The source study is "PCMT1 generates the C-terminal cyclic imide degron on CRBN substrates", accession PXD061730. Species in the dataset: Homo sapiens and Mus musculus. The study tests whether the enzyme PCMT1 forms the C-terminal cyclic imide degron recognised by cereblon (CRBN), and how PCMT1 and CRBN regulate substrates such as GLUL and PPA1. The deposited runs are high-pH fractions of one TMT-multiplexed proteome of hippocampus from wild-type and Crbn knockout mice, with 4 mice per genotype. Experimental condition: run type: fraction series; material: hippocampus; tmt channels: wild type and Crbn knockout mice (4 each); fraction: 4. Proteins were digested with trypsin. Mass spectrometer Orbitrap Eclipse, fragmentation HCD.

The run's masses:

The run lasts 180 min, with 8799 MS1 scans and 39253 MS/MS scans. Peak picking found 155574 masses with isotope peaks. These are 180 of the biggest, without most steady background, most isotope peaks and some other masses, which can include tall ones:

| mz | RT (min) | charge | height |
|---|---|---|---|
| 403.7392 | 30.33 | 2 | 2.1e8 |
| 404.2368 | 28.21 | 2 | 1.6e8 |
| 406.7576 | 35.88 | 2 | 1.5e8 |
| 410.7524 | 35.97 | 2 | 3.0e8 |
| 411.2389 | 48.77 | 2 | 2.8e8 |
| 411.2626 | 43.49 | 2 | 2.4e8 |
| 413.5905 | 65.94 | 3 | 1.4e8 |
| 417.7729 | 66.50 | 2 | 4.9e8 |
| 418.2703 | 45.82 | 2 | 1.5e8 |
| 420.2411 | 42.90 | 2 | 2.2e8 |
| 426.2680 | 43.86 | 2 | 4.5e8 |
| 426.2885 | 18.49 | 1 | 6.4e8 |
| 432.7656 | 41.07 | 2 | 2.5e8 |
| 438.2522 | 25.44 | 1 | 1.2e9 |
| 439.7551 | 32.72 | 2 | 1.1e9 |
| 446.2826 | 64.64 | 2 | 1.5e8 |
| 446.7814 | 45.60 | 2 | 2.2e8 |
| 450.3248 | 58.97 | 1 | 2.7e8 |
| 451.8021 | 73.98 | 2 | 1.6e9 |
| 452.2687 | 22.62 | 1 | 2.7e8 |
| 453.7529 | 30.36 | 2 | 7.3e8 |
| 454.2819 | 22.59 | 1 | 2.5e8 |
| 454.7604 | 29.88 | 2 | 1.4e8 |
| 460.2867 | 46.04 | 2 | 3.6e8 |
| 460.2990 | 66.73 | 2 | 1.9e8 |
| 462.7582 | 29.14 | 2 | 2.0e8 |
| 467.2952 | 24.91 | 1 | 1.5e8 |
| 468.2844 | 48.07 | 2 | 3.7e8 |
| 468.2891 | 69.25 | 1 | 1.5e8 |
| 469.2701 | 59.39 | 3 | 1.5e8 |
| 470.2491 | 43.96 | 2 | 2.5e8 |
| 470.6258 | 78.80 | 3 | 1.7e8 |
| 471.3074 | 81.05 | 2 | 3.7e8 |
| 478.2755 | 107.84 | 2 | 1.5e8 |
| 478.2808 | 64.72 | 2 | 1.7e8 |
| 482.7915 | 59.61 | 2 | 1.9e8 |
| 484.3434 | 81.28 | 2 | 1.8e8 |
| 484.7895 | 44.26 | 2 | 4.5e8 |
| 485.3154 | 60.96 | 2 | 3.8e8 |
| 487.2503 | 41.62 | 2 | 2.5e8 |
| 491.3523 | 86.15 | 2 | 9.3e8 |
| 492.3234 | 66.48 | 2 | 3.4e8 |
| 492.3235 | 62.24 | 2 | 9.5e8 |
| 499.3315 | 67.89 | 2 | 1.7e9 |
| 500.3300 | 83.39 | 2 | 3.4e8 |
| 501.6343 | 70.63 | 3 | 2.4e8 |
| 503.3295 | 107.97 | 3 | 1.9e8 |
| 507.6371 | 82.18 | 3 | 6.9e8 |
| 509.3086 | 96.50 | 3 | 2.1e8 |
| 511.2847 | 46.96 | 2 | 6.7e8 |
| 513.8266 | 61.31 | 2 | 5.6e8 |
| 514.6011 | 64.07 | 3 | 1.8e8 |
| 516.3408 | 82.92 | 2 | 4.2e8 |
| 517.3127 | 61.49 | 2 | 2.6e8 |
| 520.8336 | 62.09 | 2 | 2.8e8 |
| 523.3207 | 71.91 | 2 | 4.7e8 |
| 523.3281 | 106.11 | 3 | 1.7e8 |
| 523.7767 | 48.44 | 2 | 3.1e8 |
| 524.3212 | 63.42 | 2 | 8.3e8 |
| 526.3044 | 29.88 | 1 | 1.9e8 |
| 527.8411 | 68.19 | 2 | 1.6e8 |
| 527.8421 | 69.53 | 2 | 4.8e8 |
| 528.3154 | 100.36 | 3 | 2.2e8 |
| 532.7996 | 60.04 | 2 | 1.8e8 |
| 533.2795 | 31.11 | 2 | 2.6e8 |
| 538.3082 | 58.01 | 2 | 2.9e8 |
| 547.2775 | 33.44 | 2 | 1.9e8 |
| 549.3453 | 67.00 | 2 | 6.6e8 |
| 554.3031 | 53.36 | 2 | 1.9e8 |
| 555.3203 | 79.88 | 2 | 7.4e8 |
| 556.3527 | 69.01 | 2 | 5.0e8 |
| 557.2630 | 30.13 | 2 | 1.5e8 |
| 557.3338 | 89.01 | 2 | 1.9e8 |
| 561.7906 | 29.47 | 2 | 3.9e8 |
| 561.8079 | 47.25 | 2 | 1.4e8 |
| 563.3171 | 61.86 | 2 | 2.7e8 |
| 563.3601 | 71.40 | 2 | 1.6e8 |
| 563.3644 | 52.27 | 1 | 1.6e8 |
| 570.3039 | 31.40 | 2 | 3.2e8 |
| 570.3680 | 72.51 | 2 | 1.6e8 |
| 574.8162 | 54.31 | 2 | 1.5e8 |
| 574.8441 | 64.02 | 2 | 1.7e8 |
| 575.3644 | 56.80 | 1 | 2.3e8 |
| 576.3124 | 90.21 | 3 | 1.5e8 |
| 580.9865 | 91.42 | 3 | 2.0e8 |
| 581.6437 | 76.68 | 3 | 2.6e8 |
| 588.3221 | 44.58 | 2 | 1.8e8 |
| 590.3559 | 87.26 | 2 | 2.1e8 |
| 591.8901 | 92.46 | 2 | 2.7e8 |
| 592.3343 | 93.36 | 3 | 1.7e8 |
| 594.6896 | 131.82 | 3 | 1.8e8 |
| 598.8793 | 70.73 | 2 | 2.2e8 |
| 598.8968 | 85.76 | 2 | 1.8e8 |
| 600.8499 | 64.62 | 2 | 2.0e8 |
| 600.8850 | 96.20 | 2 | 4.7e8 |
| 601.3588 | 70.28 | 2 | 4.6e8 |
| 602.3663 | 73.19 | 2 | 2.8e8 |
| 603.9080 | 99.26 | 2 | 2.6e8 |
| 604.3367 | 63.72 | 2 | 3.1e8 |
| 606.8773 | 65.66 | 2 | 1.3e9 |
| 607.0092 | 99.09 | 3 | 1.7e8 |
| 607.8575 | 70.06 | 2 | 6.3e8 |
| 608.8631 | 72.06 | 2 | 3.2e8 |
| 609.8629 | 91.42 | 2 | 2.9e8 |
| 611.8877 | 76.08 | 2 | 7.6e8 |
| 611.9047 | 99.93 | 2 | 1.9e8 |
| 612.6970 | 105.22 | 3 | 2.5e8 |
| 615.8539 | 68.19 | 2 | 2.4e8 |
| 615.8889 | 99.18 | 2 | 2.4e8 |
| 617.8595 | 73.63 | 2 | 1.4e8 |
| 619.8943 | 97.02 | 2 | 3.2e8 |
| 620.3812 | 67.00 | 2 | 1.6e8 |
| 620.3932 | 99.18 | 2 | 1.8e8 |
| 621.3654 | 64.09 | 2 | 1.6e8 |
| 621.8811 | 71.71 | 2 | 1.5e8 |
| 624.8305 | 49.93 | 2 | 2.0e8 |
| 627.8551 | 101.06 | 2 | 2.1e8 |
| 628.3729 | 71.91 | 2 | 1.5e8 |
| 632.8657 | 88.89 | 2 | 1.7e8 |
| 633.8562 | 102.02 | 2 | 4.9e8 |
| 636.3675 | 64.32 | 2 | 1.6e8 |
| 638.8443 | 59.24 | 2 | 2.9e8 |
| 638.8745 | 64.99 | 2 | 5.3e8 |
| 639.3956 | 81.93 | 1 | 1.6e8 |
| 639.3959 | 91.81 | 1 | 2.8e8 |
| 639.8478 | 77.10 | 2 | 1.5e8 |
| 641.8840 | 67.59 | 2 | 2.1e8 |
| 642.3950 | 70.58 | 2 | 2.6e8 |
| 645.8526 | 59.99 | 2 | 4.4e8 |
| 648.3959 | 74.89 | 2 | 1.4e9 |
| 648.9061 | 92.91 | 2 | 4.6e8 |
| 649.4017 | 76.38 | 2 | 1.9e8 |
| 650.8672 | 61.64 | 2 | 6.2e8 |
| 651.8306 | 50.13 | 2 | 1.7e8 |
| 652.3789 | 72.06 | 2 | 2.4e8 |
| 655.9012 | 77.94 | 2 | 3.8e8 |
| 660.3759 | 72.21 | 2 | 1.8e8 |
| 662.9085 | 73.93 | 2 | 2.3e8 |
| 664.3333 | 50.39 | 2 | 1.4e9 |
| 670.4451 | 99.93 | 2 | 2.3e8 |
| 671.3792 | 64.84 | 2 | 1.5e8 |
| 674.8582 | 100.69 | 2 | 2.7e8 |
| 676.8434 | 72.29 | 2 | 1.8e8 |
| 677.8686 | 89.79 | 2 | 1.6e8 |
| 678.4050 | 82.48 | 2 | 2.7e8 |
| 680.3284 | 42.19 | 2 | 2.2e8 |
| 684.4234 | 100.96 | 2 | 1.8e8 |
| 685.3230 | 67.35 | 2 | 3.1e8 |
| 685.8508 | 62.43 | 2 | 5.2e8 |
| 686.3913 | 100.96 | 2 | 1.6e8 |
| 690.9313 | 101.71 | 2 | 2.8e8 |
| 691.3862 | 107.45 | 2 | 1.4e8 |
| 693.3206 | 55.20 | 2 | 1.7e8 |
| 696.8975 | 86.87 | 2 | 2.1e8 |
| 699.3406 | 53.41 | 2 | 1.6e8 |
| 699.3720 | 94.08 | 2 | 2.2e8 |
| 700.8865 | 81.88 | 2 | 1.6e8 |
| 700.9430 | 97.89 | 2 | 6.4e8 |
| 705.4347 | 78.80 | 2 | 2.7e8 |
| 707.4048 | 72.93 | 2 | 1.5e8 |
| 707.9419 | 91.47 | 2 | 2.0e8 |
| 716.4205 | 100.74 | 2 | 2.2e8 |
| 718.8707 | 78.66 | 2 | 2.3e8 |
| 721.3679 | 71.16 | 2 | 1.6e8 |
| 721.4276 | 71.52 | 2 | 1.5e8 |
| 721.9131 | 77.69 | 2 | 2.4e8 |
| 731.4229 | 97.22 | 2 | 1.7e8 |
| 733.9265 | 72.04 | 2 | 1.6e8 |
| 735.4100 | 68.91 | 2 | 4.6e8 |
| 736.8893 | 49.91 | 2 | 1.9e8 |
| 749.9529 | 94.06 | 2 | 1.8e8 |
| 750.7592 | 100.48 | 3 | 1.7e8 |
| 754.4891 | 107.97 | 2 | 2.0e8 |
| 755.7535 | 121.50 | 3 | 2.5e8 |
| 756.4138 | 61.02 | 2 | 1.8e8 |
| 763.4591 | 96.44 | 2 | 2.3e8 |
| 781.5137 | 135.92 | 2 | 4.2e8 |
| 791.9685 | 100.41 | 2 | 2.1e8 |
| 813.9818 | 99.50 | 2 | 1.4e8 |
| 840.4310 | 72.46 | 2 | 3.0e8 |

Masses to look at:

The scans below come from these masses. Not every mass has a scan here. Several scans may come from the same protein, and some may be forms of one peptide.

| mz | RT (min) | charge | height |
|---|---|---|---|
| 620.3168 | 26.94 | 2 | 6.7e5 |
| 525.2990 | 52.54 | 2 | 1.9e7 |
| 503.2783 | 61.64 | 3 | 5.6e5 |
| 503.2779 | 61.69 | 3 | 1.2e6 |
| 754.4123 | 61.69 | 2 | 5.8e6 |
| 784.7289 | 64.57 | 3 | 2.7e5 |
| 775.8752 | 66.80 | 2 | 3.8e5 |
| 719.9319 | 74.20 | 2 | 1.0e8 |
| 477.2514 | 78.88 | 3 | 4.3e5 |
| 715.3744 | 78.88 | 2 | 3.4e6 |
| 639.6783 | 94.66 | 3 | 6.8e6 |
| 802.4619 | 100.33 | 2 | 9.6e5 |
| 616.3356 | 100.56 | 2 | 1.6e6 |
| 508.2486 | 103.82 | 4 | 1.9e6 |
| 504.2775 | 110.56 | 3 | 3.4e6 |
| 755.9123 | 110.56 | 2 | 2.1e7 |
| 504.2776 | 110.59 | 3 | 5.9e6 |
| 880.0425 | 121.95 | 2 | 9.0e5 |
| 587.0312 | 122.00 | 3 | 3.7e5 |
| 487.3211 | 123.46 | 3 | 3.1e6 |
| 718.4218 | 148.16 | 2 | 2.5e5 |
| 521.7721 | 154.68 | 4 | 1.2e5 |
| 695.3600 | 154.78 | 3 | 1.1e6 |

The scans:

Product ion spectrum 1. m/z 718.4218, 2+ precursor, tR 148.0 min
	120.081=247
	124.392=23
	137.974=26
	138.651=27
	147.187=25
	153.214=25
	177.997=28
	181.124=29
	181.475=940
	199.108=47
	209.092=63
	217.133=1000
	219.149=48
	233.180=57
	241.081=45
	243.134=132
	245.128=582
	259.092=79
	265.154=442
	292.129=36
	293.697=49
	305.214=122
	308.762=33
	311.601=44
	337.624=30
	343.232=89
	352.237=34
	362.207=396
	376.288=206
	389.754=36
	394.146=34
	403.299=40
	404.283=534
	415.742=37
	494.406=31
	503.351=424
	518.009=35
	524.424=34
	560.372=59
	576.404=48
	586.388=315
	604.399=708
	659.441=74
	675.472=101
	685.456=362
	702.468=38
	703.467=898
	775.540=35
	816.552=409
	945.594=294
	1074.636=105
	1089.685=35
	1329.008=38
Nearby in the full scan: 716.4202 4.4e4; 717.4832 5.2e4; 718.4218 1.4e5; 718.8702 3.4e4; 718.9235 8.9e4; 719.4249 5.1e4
Putative IDs:
1) [+304.2071]-VVTVLEEPFV 99%
From: Glutamate receptor ionotropic, delta-2 (Grid2, Q61625) (or a close relative)
Matched peaks: immonium F 120.08, int. PF-CO 217.13, int. EE-H2O 241.08, int. LE 243.13, int. PF 245.13, int. EE 259.09, y2+ 265.15, tag ion 305.21, y3+ 362.21, a1+ 376.29, b1+ 404.28, b2+ 503.35, a3+ 576.40, b3-H2O+ 586.39, b3+ 604.40, a4+ 675.47, b4-H2O+ 685.46, b4+ 703.47, b5+ 816.55, b6+ 945.59, b7+ 1074.64

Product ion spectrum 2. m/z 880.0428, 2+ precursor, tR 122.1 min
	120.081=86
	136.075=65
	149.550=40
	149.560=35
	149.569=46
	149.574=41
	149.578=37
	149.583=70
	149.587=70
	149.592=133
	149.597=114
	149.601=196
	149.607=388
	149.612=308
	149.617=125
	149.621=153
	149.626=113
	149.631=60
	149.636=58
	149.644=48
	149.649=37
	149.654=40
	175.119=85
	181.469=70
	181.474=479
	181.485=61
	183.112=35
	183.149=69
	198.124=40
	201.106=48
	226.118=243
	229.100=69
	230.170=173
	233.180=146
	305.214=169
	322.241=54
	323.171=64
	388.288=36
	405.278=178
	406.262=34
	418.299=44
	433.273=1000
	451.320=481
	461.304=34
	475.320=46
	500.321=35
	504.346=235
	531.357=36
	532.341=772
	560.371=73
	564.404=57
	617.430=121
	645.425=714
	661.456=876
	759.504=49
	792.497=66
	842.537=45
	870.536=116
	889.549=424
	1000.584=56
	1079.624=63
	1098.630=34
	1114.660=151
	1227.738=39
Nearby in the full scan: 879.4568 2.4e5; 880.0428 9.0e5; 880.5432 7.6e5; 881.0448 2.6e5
Putative IDs:
1) [+304.2071]-QVLPQPMPIK[+304.2071] 99%
From: Rabphilin-3A (Rph3a, P47708)
Matched peaks: int. PQ-CO 198.12, int. PM-CO 201.11, int. PQ 226.12, int. PM 229.10, tag ion 305.21, int. PQP 323.17, a1+ 405.28, b1+ 433.27, y1+ 451.32, a2+ 504.35, b2+ 532.34, y2+ 564.40, a3+ 617.43, b3+ 645.43, y3+ 661.46, y4+ 792.50, a5+ 842.54, b5+ 870.54, y5+ 889.55, y6-NH3+ 1000.58, b7+ 1098.63, y7+ 1114.66, y8+ 1227.74

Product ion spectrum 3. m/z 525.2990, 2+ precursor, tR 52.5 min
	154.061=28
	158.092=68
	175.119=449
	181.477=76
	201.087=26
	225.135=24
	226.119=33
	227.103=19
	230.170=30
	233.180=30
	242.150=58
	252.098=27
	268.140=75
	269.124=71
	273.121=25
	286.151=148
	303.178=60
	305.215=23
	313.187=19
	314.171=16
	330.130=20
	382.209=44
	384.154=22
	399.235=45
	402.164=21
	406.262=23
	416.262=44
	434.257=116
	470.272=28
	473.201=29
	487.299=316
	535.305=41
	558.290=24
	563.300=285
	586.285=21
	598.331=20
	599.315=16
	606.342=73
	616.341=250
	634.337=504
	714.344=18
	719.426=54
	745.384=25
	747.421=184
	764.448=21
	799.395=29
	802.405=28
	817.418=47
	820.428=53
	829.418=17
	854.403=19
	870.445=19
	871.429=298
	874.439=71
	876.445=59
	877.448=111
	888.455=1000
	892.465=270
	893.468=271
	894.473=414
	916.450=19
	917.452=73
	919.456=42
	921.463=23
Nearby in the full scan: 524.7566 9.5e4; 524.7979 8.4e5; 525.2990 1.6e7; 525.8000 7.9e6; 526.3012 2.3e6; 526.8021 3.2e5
Putative IDs:
1) [+304.2071]-EEALAGR 95%
From: Centrosomal protein CCDC61 (Ccdc61, Q3UJV1)
Matched peaks: y1-NH3+ 158.09, y1+ 175.12, int. EA 201.09, int. LAG 242.15, y3-NH3+ 286.15, y3+ 303.18, tag ion 305.22, int. ALAG 313.19, int. EAL 314.17, y4-NH3+ 399.24, a1+ 406.26, y4+ 416.26, b1+ 434.26, y5-NH3+ 470.27, y5+ 487.30, a2+ 535.31, b2+ 563.30, y6-H2O+ 598.33, y6-NH3+ 599.32, a3+ 606.34, y6+ 616.34, b3+ 634.34, a4+ 719.43, b4+ 747.42

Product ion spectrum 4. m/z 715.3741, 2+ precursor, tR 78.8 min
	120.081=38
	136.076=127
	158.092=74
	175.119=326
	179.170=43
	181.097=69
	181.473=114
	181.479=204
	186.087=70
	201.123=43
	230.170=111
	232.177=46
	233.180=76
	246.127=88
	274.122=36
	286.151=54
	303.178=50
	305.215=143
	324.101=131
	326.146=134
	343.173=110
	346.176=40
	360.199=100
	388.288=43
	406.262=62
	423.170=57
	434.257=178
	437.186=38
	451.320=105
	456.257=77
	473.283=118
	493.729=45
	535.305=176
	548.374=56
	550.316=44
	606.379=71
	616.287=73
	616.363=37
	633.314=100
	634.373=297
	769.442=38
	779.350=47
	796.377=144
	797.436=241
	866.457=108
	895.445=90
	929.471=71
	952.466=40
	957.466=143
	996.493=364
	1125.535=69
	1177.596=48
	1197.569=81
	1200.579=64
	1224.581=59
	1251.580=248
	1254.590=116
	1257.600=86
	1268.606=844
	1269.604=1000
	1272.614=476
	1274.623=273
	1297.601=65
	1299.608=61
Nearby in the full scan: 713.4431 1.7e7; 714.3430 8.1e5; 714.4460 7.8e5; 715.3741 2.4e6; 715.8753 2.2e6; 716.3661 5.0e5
Putative IDs:
1) [+304.2071]-ETVYC[+57.0215]IGQR 99%
From: SH2/SH3 adapter protein Nck1 (Nck1, Q99M51)
Matched peaks: immonium Y 136.08, y1-NH3+ 158.09, y1+ 175.12, y2-NH3+ 286.15, y2+ 303.18, tag ion 305.22, y3-NH3+ 343.17, y3+ 360.20, a1+ 406.26, int. VYC[+57.0215] 423.17, b1+ 434.26, int. YC[+57.0215]I 437.19, y4-NH3+ 456.26, y4+ 473.28, b2+ 535.31, a3+ 606.38, y5-NH3+ 616.29, b3-H2O+ 616.36, y5+ 633.31, b3+ 634.37, a4+ 769.44, y6-NH3+ 779.35, y6+ 796.38, b4+ 797.44, y7+ 895.45, a5+ 929.47, b5+ 957.47, y8+ 996.49

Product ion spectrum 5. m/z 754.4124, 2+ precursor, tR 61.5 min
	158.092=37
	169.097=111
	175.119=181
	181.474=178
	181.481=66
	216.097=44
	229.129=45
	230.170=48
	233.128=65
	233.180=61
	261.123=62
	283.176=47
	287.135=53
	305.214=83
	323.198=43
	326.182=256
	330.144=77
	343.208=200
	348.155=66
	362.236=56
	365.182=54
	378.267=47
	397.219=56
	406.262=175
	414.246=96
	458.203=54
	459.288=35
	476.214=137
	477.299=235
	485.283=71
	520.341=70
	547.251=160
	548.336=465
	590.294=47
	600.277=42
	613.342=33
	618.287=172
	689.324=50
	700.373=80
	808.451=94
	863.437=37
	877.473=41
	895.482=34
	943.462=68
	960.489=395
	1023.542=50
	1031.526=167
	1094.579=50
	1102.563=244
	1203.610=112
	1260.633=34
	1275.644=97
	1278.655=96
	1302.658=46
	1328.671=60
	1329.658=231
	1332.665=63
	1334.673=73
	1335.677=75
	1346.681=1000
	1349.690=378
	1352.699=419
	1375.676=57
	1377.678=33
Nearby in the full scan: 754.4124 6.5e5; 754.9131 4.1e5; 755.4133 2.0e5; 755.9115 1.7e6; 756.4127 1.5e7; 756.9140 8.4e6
Putative IDs:
1) [+304.2071]-TAAPYSQAAPAR 99%
From: Rabphilin-3A (Rph3a, P47708)
Matched peaks: y1-NH3+ 158.09, int. AP 169.10, y1+ 175.12, int. SQ 216.10, y2-NH3+ 229.13, int. PY-CO 233.13, int. PY 261.12, int. SQA 287.14, tag ion 305.21, y3-NH3+ 326.18, int. PYS-H2O 330.14, y3+ 343.21, int. PYS 348.16, a1+ 378.27, y4-NH3+ 397.22, b1+ 406.26, y4+ 414.25, b2-H2O+ 459.29, int. PYSQ 476.21, b2+ 477.30, y5+ 485.28, a3+ 520.34, int. PYSQA 547.25, b3+ 548.34, y6+ 613.34, int. PYSQAA 618.29, y7+ 700.37, b5+ 808.45, y8+ 863.44, b6-H2O+ 877.47, b6+ 895.48, y9-NH3+ 943.46, y9+ 960.49, b7+ 1023.54, y10+ 1031.53, b8+ 1094.58, y11+ 1102.56

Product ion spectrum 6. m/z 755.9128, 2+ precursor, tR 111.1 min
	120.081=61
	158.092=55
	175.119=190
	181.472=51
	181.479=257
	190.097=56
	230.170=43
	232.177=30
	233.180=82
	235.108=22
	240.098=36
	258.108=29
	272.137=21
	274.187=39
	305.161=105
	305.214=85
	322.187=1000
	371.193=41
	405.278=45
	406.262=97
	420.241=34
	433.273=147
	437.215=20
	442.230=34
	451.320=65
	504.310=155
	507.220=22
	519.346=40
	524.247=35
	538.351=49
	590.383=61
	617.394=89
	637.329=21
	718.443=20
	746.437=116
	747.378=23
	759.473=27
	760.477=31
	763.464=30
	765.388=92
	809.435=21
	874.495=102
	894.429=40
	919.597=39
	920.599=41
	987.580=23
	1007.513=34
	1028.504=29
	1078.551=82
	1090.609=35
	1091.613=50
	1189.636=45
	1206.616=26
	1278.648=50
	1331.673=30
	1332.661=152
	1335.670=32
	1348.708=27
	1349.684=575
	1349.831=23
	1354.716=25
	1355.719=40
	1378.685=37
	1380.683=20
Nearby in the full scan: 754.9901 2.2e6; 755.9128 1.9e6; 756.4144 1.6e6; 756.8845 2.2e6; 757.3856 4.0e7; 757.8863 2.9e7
Putative IDs:
1) [+304.2071]-QALEQISDFR 99%
From: Glutamate receptor ionotropic, delta-2 (Grid2, Q61625)
Matched peaks: immonium F 120.08, y1-NH3+ 158.09, y1+ 175.12, int. EQ-H2O 240.10, int. EQ 258.11, y2-NH3+ 305.16, tag ion 305.21, y2+ 322.19, int. LEQ 371.19, a1+ 405.28, b1+ 433.27, y3+ 437.22, int. ALEQ 442.23, b2+ 504.31, y4-NH3+ 507.22, y4+ 524.25, b3+ 617.39, y5+ 637.33, a4+ 718.44, b4+ 746.44, y6-H2O+ 747.38, y6+ 765.39, b5+ 874.50, y7+ 894.43, b6+ 987.58, y8+ 1007.51, y9+ 1078.55, b8+ 1189.64

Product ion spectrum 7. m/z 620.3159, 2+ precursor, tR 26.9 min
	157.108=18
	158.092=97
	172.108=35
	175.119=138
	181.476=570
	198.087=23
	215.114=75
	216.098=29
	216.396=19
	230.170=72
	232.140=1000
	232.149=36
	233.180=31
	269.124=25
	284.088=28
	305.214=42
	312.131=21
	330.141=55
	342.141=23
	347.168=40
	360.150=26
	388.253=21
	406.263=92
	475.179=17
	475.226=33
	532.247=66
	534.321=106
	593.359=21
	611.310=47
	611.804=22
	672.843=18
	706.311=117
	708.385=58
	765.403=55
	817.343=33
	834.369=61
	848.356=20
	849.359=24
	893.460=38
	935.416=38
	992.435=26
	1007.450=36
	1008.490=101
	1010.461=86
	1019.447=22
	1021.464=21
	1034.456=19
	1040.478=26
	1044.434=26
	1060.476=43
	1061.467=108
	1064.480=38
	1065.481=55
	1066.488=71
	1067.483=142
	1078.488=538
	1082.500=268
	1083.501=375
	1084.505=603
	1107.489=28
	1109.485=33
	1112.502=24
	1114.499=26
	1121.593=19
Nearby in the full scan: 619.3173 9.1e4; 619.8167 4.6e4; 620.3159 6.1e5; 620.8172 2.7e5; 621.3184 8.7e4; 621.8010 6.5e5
Putative IDs:
1) [+304.2071]-TQSSGQDGR 99%
From: Phosphatidylinositol 4-phosphate 5-kinase type-1 gamma (Pip5k1c, O70161)
Matched peaks: y1-H2O+ 157.11, y1-NH3+ 158.09, y1+ 175.12, y2-NH3+ 215.11, y2+ 232.14, tag ion 305.21, y3-NH3+ 330.14, y3+ 347.17, int. QSSG 360.15, b1+ 406.26, y4+ 475.23, y5+ 532.25, b2+ 534.32, a3+ 593.36, precursor-H2O++ 611.31, precursor-NH3++ 611.80, y7+ 706.31, b4+ 708.39, b5+ 765.40, y8-NH3+ 817.34, y8+ 834.37, b6+ 893.46, b7+ 1008.49

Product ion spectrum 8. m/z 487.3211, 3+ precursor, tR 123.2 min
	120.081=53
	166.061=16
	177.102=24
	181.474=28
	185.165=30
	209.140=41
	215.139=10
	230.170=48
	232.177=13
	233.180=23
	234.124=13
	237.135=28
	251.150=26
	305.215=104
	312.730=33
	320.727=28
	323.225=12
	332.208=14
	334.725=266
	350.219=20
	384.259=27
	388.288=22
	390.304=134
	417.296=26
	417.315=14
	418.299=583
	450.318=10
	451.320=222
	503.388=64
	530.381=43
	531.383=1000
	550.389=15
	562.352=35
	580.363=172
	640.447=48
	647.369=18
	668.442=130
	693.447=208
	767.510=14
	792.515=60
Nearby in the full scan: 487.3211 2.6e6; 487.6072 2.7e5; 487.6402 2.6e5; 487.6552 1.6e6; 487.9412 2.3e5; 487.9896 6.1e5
Putative IDs:
1) [+304.2071]-IIHVLEK[+304.2071] 99%
From: BAG family molecular chaperone regulator 4 (Bag4, Q8CI61)
Matched peaks: int. HV-CO 209.14, int. HV 237.14, int. IH 251.15, tag ion 305.22, b3++ 334.73, int. IHV 350.22, b4++ 384.26, a1+ 390.30, b1+ 418.30, y1+ 451.32, a2+ 503.39, b2+ 531.38, y2-H2O+ 562.35, y2+ 580.36, a3+ 640.45, b3+ 668.44, y3+ 693.45, b4+ 767.51, y4+ 792.52

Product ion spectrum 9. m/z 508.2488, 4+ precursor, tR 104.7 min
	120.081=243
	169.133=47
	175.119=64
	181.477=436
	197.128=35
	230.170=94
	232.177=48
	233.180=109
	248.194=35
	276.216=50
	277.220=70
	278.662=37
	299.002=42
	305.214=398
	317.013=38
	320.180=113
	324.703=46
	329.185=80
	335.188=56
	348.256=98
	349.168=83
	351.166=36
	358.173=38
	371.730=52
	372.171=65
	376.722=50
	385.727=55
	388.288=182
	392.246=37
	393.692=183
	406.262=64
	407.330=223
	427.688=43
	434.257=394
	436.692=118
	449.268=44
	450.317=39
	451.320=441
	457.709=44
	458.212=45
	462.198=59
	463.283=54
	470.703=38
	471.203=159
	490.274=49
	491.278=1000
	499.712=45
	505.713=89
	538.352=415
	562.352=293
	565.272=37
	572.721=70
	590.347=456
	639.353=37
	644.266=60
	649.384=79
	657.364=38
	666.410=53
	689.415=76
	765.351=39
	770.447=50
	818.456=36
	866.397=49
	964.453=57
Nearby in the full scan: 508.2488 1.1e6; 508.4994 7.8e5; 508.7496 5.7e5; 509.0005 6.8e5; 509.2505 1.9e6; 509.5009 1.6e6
Putative IDs: no confident match

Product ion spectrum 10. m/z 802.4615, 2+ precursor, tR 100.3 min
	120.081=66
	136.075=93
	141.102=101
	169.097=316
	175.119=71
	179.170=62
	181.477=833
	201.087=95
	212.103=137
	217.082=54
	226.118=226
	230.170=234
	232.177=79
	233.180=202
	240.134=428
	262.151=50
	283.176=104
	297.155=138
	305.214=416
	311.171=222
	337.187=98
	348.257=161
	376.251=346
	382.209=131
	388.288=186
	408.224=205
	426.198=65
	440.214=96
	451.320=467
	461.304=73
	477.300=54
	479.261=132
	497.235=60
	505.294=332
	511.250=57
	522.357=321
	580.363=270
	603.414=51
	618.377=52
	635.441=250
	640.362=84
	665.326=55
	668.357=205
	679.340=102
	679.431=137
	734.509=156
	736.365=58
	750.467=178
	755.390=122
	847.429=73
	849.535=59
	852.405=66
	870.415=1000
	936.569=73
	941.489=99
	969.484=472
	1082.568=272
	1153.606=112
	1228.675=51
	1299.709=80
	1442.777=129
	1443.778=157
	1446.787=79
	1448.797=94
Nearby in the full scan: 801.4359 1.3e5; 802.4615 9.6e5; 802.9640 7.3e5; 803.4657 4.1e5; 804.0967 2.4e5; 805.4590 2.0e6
Putative IDs:
1) [+304.2071]-AEYSDVLAK[+304.2071] 99%
From: Transcription factor Gibbin (Ahdc1, Q6PAL7)
Matched peaks: immonium Y 136.08, tag ion 305.21, a1+ 348.26, b1+ 376.25, y1+ 451.32, a2+ 477.30, b2+ 505.29, y2+ 522.36, y3+ 635.44, a3+ 640.36, b3+ 668.36, y4+ 734.51, b4+ 755.39, y5+ 849.54, b5-H2O+ 852.41, b5+ 870.42, y6+ 936.57, a6+ 941.49, b6+ 969.48, b7+ 1082.57, b8+ 1153.61, y8+ 1228.68

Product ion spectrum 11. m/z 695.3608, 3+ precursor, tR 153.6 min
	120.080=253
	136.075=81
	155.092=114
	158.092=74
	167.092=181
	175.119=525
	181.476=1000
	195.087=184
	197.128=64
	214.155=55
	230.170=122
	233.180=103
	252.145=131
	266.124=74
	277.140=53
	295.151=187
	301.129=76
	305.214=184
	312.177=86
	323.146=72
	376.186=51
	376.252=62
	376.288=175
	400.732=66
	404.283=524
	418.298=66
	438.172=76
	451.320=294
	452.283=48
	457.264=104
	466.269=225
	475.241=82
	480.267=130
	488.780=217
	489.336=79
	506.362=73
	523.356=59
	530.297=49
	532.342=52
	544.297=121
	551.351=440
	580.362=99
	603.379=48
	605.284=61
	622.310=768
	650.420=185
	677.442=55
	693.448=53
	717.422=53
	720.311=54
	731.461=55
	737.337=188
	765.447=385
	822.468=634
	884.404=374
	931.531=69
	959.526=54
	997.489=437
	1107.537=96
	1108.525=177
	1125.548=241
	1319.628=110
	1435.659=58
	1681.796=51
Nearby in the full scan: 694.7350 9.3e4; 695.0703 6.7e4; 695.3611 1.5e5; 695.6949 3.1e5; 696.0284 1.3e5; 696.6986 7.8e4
Putative IDs:
1) [+304.2071]-VFVDGHQLFDFYHR 99%
From: Galectin-related protein (Lgalsl, Q8VED9)
Matched peaks: immonium F 120.08, immonium Y 136.08, y1-NH3+ 158.09, int. GH-CO 167.09, y1+ 175.12, int. GH 195.09, int. HQ 266.12, y2-NH3+ 295.15, int. YH 301.13, tag ion 305.21, y2+ 312.18, int. GHQ 323.15, int. LFD 376.19, a1+ 376.29, b1+ 404.28, int. DGHQ 438.17, y3+ 475.24, b6++ 480.27, a2+ 523.36, b7++ 544.30, b2+ 551.35, y4-NH3+ 605.28, y4+ 622.31, b3+ 650.42, y5-NH3+ 720.31, y5+ 737.34, b4+ 765.45, b5+ 822.47, y6+ 884.40, a6+ 931.53, b6+ 959.53, y7+ 997.49, y8-H2O+ 1107.54, y8-NH3+ 1108.53, y8+ 1125.55, y10+ 1319.63

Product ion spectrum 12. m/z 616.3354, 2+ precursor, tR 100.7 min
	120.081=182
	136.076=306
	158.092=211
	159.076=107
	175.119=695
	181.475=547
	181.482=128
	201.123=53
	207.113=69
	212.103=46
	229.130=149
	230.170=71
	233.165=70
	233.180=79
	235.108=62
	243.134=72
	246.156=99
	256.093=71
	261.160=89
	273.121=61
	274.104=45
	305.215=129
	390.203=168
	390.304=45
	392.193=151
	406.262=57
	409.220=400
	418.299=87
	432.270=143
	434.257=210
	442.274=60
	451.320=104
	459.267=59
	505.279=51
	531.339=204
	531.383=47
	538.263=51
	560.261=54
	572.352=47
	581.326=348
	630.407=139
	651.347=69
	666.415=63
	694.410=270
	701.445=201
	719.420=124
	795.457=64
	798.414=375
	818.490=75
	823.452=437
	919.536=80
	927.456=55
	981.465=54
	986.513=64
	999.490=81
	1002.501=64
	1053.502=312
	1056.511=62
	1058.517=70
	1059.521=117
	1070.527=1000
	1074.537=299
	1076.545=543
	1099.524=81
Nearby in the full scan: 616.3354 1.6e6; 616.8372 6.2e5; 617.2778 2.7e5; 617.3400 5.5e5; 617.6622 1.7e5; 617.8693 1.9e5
Putative IDs:
1) [+304.2071]-EFLEYAR 99%
From: Large ribosomal subunit protein mL45 (Mrpl45, Q9D0Q7)
Matched peaks: immonium F 120.08, immonium Y 136.08, y1-NH3+ 158.09, y1+ 175.12, int. YA-CO 207.11, y2-NH3+ 229.13, int. FL-CO 233.17, int. YA 235.11, int. LE 243.13, y2+ 246.16, int. FL 261.16, tag ion 305.22, int. FLE 390.20, y3-NH3+ 392.19, a1+ 406.26, y3+ 409.22, b1+ 434.26, y4+ 538.26, b2+ 581.33, y5+ 651.35, a3+ 666.42, b3+ 694.41, a4+ 795.46, y6+ 798.41, b4+ 823.45, b5+ 986.51

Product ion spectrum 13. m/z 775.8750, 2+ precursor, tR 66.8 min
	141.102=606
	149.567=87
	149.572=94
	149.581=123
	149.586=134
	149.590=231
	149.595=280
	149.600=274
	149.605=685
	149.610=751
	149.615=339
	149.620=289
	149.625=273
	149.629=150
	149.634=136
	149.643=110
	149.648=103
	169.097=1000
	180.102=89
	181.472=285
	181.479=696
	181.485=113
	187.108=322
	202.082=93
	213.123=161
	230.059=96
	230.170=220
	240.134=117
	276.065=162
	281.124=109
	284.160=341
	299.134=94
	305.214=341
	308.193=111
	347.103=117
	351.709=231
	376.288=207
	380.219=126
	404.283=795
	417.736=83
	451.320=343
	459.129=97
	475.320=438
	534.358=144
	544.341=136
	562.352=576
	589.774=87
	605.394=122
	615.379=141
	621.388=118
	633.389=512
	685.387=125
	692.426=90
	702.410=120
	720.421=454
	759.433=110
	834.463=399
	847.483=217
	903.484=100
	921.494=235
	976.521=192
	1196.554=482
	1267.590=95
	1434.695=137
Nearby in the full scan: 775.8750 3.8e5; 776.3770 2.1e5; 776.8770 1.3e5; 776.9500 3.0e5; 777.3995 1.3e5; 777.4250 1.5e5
Putative IDs: no confident match

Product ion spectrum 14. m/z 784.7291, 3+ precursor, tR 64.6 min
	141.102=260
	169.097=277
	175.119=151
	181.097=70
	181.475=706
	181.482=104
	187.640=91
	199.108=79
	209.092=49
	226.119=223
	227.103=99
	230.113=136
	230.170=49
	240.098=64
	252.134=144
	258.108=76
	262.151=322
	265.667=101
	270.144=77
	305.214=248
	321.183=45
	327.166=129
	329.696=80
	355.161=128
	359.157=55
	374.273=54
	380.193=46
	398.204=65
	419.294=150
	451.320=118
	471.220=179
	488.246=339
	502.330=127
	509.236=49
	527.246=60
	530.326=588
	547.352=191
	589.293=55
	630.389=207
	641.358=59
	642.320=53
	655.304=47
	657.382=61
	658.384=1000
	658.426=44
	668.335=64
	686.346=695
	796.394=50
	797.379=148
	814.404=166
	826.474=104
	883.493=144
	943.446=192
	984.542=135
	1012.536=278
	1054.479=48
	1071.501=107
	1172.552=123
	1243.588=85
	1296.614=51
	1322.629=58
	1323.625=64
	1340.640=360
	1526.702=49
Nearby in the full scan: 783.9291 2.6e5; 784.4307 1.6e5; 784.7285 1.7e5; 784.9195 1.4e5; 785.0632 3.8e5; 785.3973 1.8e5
Putative IDs:
1) [+304.2071]-PQQPAGEPATQEQPTPESR 99%
From: Rabphilin-3A (Rph3a, P47708)
Matched peaks: int. PA-CO 141.10, int. PA 169.10, y1+ 175.12, int. PT-H2O 181.10, int. PT 199.11, int. EP-H2O 209.09, int. QP 226.12, int. EP 227.10, int. TQ 230.11, int. QE-H2O 240.10, int. PAT-H2O 252.13, int. QE 258.11, y2+ 262.15, int. PAT 270.14, tag ion 305.21, int. QPT 327.17, int. EQP 355.16, int. TQE 359.16, a1+ 374.27, int. PATQ 398.20, y4-NH3+ 471.22, y4+ 488.25, a2+ 502.33, y9-H2O++ 527.25, b2+ 530.33, y5+ 589.29, a3+ 630.39, b3-NH3+ 641.36, int. PATQEQ 655.30, b3+ 658.38, y6-H2O+ 668.34, y6+ 686.35, y7-H2O+ 796.39, y7-NH3+ 797.38, y7+ 814.40, b5+ 826.47, b6+ 883.49, y8+ 943.45, a7+ 984.54, b7+ 1012.54, y9-NH3+ 1054.48, y9+ 1071.50, y10+ 1172.55, y11+ 1243.59, y12-H2O+ 1322.63, y12-NH3+ 1323.63, y12+ 1340.64, y14+ 1526.70

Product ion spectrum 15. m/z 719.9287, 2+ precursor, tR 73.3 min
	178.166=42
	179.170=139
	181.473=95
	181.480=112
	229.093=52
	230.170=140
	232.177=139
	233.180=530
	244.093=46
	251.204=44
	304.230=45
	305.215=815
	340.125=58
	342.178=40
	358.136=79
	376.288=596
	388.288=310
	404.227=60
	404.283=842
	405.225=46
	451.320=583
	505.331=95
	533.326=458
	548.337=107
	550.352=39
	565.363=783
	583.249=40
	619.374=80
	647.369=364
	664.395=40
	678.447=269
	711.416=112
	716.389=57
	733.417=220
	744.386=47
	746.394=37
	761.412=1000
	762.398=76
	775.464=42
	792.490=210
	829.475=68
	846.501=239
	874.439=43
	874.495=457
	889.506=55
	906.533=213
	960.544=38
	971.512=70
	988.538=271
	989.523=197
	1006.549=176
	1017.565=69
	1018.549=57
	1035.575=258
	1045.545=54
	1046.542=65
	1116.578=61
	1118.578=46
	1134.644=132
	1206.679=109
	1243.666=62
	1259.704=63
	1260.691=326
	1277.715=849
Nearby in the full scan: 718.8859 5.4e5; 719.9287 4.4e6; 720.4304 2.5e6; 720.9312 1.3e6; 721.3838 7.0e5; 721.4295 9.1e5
Putative IDs:
1) [+304.2071]-VENNINK[+304.2071] 99%
From: Glutamate receptor ionotropic, delta-2 (Grid2, Q61625)
Matched peaks: int. NN 229.09, int. EN 244.09, tag ion 305.22, int. ENN-H2O 340.13, int. NNI 342.18, int. ENN 358.14, a1+ 376.29, b1+ 404.28, y1+ 451.32, a2+ 505.33, b2+ 533.33, y2-NH3+ 548.34, y2+ 565.36, a3+ 619.37, b3+ 647.37, y3+ 678.45, precursor-NH3++ 711.42, a4+ 733.42, b4-NH3+ 744.39, b4+ 761.41, y4-NH3+ 775.46, y4+ 792.49, a5+ 846.50, b5+ 874.50, y5-NH3+ 889.51, y5+ 906.53, a6+ 960.54, b6-NH3+ 971.51, b6+ 988.54, y6-H2O+ 1017.57, y6-NH3+ 1018.55, y6+ 1035.58

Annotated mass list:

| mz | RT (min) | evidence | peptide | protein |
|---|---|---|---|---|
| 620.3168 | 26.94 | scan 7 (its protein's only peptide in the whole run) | [+304.2071]-TQSSGQDGR | Pip5k1c (rests on one peptide) |
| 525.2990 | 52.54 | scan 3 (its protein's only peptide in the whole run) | [+304.2071]-EEALAGR | Ccdc61 (rests on one peptide) |
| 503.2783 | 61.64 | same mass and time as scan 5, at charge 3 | [+304.2071]-TAAPYSQAAPAR | Rph3a |
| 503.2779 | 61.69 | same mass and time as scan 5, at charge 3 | [+304.2071]-TAAPYSQAAPAR | Rph3a |
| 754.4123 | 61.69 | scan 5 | [+304.2071]-TAAPYSQAAPAR | Rph3a |
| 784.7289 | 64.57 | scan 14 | [+304.2071]-PQQPAGEPATQEQPTPESR | Rph3a |
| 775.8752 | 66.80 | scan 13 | unknown | - |
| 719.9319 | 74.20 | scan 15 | [+304.2071]-VENNINK[+304.2071] | Grid2 |
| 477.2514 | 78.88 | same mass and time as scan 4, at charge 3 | [+304.2071]-ETVYC[+57.0215]IGQR | Nck1 |
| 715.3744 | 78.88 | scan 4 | [+304.2071]-ETVYC[+57.0215]IGQR | Nck1 |
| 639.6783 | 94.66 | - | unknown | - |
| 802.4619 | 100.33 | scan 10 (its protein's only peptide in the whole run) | [+304.2071]-AEYSDVLAK[+304.2071] | Ahdc1 (rests on one peptide) |
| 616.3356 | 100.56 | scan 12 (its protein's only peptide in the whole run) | [+304.2071]-EFLEYAR | Mrpl45 (rests on one peptide) |
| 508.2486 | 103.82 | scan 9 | unknown | - |
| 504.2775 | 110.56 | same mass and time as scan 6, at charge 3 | [+304.2071]-QALEQISDFR | Grid2 |
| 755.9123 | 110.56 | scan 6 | [+304.2071]-QALEQISDFR | Grid2 |
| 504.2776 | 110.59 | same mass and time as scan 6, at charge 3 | [+304.2071]-QALEQISDFR | Grid2 |
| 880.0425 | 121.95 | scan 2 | [+304.2071]-QVLPQPMPIK[+304.2071] | Rph3a |
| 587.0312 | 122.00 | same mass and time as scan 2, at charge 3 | [+304.2071]-QVLPQPMPIK[+304.2071] | Rph3a |
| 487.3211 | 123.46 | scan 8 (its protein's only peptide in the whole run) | [+304.2071]-IIHVLEK[+304.2071] | Bag4 (rests on one peptide) |
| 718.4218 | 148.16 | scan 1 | [+304.2071]-VVTVLEEPFV | Grid2 (or a close relative) |
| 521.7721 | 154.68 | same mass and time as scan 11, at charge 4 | [+304.2071]-VFVDGHQLFDFYHR | Lgalsl |
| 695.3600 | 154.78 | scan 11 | [+304.2071]-VFVDGHQLFDFYHR | Lgalsl |

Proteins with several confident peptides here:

- Scans 1, 6 and 15: 3 peptides of Glutamate receptor ionotropic, delta-2 (Grid2, Q61625). These scans cover residues 200-206, 445-454 and 914-923 of its 1007 residues. 1 of the peptides could also come from a close relative.
- Scans 2, 5 and 14: 3 peptides of Rabphilin-3A (Rph3a, P47708). These scans cover residues 161-170, 174-192 and 346-357 of its 681 residues.